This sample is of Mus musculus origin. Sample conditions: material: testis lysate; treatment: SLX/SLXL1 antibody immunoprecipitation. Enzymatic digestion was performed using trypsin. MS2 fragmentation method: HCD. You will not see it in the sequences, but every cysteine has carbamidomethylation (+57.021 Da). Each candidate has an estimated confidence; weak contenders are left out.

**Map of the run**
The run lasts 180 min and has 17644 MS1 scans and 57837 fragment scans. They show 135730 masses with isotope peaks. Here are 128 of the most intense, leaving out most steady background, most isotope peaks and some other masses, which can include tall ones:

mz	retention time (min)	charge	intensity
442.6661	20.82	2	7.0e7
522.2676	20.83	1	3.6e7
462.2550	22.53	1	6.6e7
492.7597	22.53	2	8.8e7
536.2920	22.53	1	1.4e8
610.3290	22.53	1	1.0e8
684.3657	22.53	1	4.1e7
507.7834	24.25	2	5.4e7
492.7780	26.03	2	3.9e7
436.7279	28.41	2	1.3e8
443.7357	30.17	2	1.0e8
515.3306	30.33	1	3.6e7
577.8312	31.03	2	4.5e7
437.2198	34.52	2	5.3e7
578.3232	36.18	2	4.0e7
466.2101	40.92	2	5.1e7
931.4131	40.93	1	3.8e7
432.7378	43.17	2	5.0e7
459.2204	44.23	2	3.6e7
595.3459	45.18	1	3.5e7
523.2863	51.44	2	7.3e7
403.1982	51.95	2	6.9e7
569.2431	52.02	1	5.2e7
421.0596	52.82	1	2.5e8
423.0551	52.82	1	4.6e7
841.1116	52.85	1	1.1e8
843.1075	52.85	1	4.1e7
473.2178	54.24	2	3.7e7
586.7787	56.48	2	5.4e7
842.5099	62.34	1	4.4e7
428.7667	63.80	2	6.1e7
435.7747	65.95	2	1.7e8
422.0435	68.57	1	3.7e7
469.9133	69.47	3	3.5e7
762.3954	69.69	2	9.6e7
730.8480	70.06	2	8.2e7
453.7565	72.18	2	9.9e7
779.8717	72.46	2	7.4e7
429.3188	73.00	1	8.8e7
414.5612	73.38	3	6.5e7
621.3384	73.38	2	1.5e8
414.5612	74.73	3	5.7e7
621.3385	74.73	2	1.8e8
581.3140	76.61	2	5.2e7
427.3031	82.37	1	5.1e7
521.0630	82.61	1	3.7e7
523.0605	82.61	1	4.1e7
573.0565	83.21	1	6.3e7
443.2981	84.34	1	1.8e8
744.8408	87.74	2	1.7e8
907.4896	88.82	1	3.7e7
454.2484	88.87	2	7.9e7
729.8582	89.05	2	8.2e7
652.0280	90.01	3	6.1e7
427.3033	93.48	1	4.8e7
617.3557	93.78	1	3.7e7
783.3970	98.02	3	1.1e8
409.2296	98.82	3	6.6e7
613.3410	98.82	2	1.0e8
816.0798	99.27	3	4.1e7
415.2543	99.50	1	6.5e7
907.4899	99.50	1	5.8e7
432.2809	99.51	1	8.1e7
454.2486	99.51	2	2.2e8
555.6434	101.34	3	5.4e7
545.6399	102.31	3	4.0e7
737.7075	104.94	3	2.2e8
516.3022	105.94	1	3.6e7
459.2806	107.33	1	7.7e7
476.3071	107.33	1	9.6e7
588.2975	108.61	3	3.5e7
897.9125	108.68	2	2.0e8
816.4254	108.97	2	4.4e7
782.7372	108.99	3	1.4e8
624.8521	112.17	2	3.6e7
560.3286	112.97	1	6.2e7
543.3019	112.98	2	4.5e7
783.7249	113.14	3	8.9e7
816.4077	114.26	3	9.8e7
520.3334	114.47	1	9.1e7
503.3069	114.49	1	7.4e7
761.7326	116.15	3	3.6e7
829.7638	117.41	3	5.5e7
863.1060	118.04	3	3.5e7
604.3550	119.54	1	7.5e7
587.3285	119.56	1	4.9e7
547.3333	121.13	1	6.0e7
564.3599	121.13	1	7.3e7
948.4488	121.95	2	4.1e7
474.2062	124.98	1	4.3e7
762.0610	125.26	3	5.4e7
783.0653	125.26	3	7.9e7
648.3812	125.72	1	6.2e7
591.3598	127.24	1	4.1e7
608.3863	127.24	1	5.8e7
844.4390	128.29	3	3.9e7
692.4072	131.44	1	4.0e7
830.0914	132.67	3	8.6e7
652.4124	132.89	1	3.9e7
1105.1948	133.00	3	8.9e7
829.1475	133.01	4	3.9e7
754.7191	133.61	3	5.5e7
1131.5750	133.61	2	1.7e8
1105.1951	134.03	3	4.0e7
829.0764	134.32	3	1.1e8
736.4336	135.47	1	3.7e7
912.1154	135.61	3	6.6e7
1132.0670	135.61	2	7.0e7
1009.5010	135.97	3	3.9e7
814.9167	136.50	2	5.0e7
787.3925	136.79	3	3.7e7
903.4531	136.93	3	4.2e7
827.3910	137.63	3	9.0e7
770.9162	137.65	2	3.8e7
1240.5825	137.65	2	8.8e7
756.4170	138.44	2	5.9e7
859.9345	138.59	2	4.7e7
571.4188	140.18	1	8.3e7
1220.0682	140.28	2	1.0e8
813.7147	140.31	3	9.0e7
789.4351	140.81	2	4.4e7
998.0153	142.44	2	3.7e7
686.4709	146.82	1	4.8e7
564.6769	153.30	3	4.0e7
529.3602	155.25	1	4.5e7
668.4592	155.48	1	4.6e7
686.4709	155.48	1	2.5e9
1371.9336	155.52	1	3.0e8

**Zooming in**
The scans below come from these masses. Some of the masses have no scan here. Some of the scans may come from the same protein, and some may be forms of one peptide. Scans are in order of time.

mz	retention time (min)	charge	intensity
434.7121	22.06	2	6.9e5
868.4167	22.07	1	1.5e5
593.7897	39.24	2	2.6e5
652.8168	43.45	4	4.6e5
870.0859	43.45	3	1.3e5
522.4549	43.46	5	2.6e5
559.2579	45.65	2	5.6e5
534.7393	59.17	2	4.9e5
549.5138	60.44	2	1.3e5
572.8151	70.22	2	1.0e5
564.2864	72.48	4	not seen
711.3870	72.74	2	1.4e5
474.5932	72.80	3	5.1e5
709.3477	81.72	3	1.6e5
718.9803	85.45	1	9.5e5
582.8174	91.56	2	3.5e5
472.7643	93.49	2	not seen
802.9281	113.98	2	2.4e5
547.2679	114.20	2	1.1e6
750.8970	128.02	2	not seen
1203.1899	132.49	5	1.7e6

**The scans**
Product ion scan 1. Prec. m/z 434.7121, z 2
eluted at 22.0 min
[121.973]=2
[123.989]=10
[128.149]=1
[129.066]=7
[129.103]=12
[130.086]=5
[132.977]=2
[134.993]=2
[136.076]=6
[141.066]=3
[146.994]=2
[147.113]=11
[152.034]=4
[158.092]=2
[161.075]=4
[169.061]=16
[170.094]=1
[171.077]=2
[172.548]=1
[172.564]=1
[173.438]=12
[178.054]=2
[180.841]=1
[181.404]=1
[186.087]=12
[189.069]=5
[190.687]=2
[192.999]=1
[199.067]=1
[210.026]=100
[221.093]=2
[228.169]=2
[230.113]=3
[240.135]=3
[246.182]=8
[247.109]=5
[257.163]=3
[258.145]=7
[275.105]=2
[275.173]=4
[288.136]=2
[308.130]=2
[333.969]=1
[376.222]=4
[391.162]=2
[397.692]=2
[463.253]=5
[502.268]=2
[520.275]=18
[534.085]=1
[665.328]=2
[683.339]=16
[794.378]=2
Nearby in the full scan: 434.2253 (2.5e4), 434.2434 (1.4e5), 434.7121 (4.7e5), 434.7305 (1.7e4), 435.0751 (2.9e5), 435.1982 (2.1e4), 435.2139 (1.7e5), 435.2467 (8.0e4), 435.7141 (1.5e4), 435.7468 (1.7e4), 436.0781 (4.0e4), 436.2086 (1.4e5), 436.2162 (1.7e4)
Fragment matches: 129.103: y1-H2O | 130.086: y1-NH3 | 136.076: imm(Y) | 147.113: y1 | 158.092: a2 | 169.061: b2-NH3 | 186.087: b2 | 257.163: y2-H2O | 258.145: y2-NH3 | 275.173: y2 | 376.222: y3 | 397.692: y7-NH3++ | 463.253: y4 | 502.268: y5-H2O | 520.275: y5 | 665.328: y6-H2O | 683.339: y6 | 794.378: y7-NH3
Candidate: GQYGSTQK, 0.99
From: Synaptonemal complex central element protein 1 (Syce1, Q9D495)

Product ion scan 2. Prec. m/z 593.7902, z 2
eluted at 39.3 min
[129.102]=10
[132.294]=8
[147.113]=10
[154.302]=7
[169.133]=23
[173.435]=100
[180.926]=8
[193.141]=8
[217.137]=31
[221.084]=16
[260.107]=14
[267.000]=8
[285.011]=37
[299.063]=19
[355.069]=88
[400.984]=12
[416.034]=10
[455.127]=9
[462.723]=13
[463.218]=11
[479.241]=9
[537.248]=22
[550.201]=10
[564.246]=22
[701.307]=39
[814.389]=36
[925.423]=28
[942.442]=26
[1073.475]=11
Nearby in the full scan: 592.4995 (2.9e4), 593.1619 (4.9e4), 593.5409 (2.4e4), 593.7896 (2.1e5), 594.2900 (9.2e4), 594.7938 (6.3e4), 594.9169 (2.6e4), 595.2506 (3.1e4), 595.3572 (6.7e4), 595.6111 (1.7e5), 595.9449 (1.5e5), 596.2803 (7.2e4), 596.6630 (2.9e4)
Fragment matches: 129.102: y1-H2O | 147.113: y1 | 217.137: a2 | 462.723: y7-H2O++ | 463.218: y7-NH3++ | 537.248: y8++ | 564.246: y4 | 701.307: y5 | 814.389: y6 | 925.423: y7-NH3 | 942.442: y7 | 1073.475: y8
Candidate: IMQLHCQEK, 0.99
From: Synaptonemal complex central element protein 1 (Syce1, Q9D495)

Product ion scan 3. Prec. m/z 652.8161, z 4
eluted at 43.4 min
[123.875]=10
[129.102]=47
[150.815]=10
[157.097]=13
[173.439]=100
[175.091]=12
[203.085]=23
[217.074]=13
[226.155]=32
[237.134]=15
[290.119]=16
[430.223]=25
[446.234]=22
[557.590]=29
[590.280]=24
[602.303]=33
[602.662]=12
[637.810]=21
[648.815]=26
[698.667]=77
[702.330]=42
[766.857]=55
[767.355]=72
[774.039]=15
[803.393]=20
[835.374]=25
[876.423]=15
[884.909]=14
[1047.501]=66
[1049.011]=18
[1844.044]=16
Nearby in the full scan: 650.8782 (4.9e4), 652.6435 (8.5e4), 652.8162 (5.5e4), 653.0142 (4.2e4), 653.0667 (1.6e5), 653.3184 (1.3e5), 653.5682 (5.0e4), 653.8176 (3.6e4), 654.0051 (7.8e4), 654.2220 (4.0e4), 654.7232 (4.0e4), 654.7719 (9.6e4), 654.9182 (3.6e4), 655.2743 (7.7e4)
Fragment matches: 175.091: a2 | 203.085: b2 | 226.155: int PK | 237.134: int VH | 290.119: b3 | 430.223: y7++ | 446.234: y4 | 590.280: y15+++ | 637.810: y11++ | 698.667: y18+++ | 702.330: y12++ | 766.857: y13++ | 767.355: y13++ M+1 | 835.374: y14++ | 884.909: y15++ | 1047.501: y18++
Candidate: MASPKPVEVHEETAQDQERPSSR, 0.90
From: Synaptonemal complex central element protein 1 (Syce1, Q9D495)

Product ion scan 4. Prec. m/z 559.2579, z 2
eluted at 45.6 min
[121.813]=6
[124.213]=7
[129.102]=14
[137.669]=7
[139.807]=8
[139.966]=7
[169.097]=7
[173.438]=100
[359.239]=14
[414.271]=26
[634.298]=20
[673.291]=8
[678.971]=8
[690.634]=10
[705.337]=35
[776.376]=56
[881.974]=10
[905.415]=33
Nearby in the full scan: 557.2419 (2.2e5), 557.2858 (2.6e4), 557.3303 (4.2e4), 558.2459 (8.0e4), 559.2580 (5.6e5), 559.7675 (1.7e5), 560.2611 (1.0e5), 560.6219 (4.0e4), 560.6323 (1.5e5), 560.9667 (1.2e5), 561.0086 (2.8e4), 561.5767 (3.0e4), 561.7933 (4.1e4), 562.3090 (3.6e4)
Fragment matches: nothing assigned
Candidate: unidentified

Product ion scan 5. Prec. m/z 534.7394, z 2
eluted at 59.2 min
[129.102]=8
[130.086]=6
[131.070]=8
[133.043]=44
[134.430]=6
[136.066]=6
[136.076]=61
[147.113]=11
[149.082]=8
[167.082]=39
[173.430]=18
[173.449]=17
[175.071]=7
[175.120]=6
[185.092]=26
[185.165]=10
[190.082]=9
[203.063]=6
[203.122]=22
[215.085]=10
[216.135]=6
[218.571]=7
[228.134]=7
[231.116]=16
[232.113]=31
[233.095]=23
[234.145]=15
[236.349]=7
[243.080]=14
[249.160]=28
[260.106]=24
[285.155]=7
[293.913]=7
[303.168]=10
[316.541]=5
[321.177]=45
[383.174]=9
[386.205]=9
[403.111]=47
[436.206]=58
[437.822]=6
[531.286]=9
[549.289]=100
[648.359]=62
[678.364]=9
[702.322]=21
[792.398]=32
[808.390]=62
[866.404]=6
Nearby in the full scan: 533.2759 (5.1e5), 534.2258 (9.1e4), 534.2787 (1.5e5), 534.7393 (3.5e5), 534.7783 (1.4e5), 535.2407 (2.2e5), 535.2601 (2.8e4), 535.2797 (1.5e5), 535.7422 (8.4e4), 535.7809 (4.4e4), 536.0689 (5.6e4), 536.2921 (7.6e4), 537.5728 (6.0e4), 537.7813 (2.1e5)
Fragment matches: 129.102: y1-H2O | 130.086: y1-NH3 | 133.043: imm(C(cam)) | 147.113: y1 | 175.071: int SS | 216.135: y2-H2O | 232.113: int CV-CO | 233.095: a2 | 234.145: y2 | 243.080: b2-H2O | 260.106: int CV | 303.168: y3-H2O | 321.177: y3 | 403.111: b3-H2O | 436.206: y4 | 531.286: y5-H2O | 549.289: y5 | 648.359: y6 | 808.390: y7
Candidate: EMCVLDSSK, 0.99
From: Synaptonemal complex central element protein 1 (Syce1, Q9D495)

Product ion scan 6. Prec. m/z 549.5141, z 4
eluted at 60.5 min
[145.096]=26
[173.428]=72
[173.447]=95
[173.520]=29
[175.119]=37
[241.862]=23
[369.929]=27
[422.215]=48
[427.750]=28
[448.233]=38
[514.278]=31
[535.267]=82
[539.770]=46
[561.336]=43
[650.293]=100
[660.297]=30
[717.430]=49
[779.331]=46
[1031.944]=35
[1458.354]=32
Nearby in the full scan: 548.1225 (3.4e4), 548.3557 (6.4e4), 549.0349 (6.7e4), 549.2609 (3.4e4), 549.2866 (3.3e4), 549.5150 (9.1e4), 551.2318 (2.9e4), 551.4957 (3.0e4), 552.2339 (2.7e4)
Fragment matches: 175.119: y1 | 422.215: b4 | 448.233: y3 | 514.278: b10-NH3++ | 535.267: y4 | 650.293: y5 | 779.331: y6
Candidate: HGVQILAHSTQNEEDSSWR selected as M+1, 0.90
From: Synaptonemal complex central element protein 1 (Syce1, Q9D495)

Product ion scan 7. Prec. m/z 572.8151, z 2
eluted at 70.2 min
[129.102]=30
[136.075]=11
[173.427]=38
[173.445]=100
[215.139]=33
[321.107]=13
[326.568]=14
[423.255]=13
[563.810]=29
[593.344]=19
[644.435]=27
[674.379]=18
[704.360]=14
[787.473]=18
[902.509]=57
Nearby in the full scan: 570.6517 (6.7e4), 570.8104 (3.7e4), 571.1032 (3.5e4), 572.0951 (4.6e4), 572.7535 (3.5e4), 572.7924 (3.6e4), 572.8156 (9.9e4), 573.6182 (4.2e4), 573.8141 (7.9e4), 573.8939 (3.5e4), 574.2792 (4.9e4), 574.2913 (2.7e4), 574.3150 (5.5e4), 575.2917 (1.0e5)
Fragment matches: 129.102: y1-H2O | 215.139: a2 | 563.810: precursor-H2O++ | 674.379: y5 | 787.473: y6 | 902.509: y7
Candidate: ELDLLREEK, 0.90
From: Synaptonemal complex central element protein 1 (Syce1, Q9D495)

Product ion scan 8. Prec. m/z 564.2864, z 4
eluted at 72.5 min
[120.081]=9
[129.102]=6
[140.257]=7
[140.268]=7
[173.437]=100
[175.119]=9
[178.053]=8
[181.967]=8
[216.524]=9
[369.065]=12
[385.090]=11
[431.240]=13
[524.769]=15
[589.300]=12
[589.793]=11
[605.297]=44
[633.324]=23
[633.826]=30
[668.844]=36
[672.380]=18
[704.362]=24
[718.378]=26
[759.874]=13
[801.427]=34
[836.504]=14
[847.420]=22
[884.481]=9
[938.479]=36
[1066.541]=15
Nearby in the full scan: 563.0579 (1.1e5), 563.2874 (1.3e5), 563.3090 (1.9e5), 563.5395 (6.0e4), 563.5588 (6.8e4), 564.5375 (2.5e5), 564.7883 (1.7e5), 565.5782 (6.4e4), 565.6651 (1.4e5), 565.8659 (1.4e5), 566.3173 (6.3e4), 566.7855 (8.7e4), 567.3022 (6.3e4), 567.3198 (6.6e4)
Fragment matches: 120.081: imm(F) | 175.119: y1 | 431.240: y3 | 524.769: y8-H2O++ | 589.300: y9-NH3++ | 605.297: b5 | 633.324: y10++ | 633.826: y10++ M+1 | 668.844: y11++ | 672.380: y5 | 704.362: y12++ | 718.378: b6 | 759.874: y13-H2O++ | 801.427: y6 | 847.420: b7 | 938.479: y7 | 1066.541: y8
Candidate: KAEEFLEAAAQQHEQLQQR, 0.99
From: Synaptonemal complex central element protein 1 (Syce1, Q9D495)

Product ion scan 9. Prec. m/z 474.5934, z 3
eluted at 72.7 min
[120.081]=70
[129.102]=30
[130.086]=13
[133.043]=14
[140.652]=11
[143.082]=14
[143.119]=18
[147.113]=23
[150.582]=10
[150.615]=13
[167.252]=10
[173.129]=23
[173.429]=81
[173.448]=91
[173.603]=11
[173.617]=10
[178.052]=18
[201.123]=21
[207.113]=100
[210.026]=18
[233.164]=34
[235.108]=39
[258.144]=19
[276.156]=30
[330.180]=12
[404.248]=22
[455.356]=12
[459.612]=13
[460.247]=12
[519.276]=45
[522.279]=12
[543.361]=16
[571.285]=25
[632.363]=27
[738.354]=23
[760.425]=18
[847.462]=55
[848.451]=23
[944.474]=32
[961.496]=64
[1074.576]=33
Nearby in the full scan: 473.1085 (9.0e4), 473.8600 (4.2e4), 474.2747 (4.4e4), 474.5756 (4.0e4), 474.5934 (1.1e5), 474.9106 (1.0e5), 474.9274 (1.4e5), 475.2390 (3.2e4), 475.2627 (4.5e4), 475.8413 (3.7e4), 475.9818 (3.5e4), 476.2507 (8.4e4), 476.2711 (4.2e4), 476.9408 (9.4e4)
Fragment matches: 120.081: imm(F) | 129.102: y1-H2O | 130.086: y1-NH3 | 147.113: y1 | 173.129: a2 | 201.123: b2 | 207.113: int SF-CO | 235.108: int SF | 258.144: y2-H2O | 276.156: y2 | 330.180: b3-H2O | 404.248: y3 | 519.276: y4 | 632.363: y5 | 760.425: y6 | 847.462: y7 | 944.474: y8-NH3 | 961.496: y8 | 1074.576: y9
Candidate: ISFLNSQIDKEK, 0.99
From: Synaptonemal complex central element protein 1 (Syce1, Q9D495)

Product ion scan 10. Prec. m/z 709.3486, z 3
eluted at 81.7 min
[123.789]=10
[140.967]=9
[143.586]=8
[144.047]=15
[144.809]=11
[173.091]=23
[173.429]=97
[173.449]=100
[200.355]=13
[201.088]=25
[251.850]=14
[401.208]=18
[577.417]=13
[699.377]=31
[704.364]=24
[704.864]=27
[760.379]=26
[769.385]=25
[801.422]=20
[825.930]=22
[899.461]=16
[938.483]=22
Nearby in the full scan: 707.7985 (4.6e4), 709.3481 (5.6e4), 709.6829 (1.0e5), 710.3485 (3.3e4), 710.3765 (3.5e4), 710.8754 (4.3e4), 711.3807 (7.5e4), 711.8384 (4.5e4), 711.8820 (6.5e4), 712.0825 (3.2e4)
Relative to scan 8, the neutral mass is about 128.09 Da lighter. Shared peaks include scan 8's y6, y7 and y12++.
Fragment matches: 173.091: a2 | 201.088: b2 | 401.208: y6++ | 704.364: y12++ | 704.864: y12++ M+1 | 760.379: y13-NH3++ | 801.422: y6 | 938.483: y7
Candidate: AEEFLEAAAQQHEQLQQR, 0.60
From: Synaptonemal complex central element protein 1 (Syce1, Q9D495), if the peptide is right

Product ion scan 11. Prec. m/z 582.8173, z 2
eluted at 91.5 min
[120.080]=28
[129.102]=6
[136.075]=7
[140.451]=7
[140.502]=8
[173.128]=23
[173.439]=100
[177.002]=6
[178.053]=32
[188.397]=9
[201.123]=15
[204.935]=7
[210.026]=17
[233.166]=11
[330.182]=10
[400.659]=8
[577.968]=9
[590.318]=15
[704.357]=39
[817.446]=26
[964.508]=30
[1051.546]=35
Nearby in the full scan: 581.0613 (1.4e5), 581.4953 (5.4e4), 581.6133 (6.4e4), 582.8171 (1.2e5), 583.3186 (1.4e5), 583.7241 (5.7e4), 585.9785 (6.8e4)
Relative to scan 9, this peptide measures about 257.14 Da lighter. Shared peaks include that scan's b2. Moved by the same mass: that scan's y7 to 590.318 (y5 here), y8 to 704.357 (y6 here), y9 to 817.446 (y7 here).
Fragment matches: 120.080: imm(F) | 129.102: y1-H2O | 173.128: a2 | 201.123: b2 | 330.182: b3-H2O | 590.318: y5 | 704.357: y6 | 817.446: y7 | 964.508: y8 | 1051.546: y9
Candidate: ISFLNSQIDK, 0.99
From: Synaptonemal complex central element protein 1 (Syce1, Q9D495)

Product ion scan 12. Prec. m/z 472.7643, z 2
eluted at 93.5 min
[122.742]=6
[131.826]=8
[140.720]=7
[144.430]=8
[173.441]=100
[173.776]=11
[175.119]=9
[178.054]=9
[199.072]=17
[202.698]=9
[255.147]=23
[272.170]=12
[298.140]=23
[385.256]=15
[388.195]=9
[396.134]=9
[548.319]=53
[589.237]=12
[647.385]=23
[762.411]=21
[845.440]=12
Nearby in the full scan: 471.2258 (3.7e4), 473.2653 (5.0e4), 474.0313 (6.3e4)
Fragment matches: 175.119: y1 | 255.147: y2-NH3 | 272.170: y2 | 385.256: y3 | 548.319: y4
Candidate: LPEGYIPR, 0.95
From: RNA helicase Mov10l1 (Mov10l1, Q99MV5)

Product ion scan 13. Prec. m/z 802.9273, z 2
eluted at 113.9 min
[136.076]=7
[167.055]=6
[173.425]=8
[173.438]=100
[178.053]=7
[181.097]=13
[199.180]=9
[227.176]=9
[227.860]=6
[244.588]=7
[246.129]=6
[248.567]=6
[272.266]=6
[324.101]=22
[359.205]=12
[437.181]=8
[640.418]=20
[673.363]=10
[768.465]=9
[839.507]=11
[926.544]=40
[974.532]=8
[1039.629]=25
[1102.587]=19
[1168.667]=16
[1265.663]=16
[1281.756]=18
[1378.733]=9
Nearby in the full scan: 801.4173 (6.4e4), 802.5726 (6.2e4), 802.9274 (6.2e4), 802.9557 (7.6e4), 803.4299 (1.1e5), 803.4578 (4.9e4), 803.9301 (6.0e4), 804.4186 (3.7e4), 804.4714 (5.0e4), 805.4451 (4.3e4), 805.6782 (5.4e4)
Fragment matches: 136.076: imm(Y) | 324.101: b2 | 437.181: b3 | 640.418: y6 | 768.465: y7 | 839.507: y8 | 926.544: y9 | 1039.629: y10 | 1168.667: y11 | 1281.756: y12
Candidate: YCIELSAQPVGLVR, 0.99
From: BBSome complex member BBS1 (Bbs1, Q3V3N7)

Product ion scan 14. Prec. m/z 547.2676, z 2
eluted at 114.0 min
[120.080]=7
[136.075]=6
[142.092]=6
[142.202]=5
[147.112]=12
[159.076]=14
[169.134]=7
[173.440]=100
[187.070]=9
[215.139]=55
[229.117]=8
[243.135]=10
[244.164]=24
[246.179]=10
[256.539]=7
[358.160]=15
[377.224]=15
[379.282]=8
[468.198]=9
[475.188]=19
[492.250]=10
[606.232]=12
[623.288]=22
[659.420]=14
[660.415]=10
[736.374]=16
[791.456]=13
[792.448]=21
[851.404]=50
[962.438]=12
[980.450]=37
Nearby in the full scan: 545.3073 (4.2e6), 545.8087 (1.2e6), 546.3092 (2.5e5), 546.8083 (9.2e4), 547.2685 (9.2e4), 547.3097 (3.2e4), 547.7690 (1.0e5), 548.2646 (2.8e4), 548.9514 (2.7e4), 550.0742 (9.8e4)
Fragment matches: 147.112: y1 | 215.139: a2 | 229.117: int DL | 243.135: b2 | 246.179: y2 | 358.160: b3 | 377.224: y3 | 475.188: int DLMD | 492.250: y4 | 623.288: y5 | 736.374: y6 | 851.404: y7 | 962.438: y8-H2O | 980.450: y8
Candidate: IEDLMDMVK, 0.99
From: Synaptonemal complex central element protein 1 (Syce1, Q9D495)

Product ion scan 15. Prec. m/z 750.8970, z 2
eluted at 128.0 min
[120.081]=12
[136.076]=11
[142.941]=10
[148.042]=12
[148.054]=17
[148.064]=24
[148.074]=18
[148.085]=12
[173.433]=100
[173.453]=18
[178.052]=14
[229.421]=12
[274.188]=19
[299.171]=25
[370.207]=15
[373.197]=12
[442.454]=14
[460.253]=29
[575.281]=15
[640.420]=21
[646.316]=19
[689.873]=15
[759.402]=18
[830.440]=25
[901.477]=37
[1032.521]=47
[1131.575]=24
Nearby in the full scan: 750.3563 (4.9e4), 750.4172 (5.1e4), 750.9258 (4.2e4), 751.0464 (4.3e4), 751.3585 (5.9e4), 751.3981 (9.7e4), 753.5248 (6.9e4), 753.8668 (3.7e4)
Fragment matches: 274.188: y2 | 299.171: b3 | 370.207: b4 | 460.253: y4 | 575.281: y5 | 646.316: y6 | 759.402: y7 | 830.440: y8 | 901.477: y9 | 1032.521: y10 | 1131.575: y11
Candidate: GLQAVMAALAN(+0.98)GEVR, 0.99
From: BBSome complex member BBS1 (Bbs1, Q3V3N7)

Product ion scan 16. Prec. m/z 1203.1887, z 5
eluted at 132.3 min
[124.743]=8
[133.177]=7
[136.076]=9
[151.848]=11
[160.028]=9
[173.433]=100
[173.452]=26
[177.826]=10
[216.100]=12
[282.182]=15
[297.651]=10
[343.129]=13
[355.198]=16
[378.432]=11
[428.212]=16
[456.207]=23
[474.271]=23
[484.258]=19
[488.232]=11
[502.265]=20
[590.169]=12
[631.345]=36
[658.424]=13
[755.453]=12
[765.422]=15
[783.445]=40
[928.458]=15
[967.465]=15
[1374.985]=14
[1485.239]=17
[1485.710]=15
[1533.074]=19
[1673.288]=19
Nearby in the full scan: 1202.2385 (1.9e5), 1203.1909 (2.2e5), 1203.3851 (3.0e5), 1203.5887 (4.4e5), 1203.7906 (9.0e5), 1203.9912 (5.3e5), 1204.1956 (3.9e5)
Fragment matches: nothing assigned
Candidate: unknown

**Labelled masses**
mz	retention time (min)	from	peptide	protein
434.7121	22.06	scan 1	GQYGSTQK	Syce1
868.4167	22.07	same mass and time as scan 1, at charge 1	GQYGSTQK	Syce1
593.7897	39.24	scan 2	IMQLHCQEK	Syce1
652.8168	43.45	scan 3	MASPKPVEVHEETAQDQERPSSR	Syce1
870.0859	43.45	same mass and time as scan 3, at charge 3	MASPKPVEVHEETAQDQERPSSR	Syce1
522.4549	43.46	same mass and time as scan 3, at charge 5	MASPKPVEVHEETAQDQERPSSR	Syce1
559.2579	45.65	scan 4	unknown	-
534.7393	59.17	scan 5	EMCVLDSSK	Syce1
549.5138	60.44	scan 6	HGVQILAHSTQNEEDSSWR selected as M+1	Syce1
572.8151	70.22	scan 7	ELDLLREEK	Syce1
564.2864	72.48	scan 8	KAEEFLEAAAQQHEQLQQR	Syce1
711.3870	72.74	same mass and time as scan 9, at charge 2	ISFLNSQIDKEK	Syce1
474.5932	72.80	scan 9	ISFLNSQIDKEK	Syce1
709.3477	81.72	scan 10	AEEFLEAAAQQHEQLQQR (uncertain)	Syce1, if the peptide is right
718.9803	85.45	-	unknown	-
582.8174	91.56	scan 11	ISFLNSQIDK	Syce1
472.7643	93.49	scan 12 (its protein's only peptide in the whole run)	LPEGYIPR	Mov10l1 (rests on one peptide)
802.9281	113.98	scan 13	YCIELSAQPVGLVR	Bbs1
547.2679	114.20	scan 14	IEDLMDMVK	Syce1
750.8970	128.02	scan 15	GLQAVMAALAN(+0.98)GEVR	Bbs1
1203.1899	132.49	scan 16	unknown	-

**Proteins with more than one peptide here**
- Scans 1, 2, 3, 5, 6, 7, 8, 9, 11 and 14: 10 peptides of Synaptonemal complex central element protein 1 (Syce1, Q9D495). These scans cover residues 27-43, 89-97, 113-121, 139-150, 186-194, 251-269 and 287-328 of its 329 residues. Scan 10 may belong here too.
- Scans 13 and 15: 2 peptides of BBSome complex member BBS1 (Bbs1, Q3V3N7). These scans cover residues 284-297 and 342-356 of its 593 residues.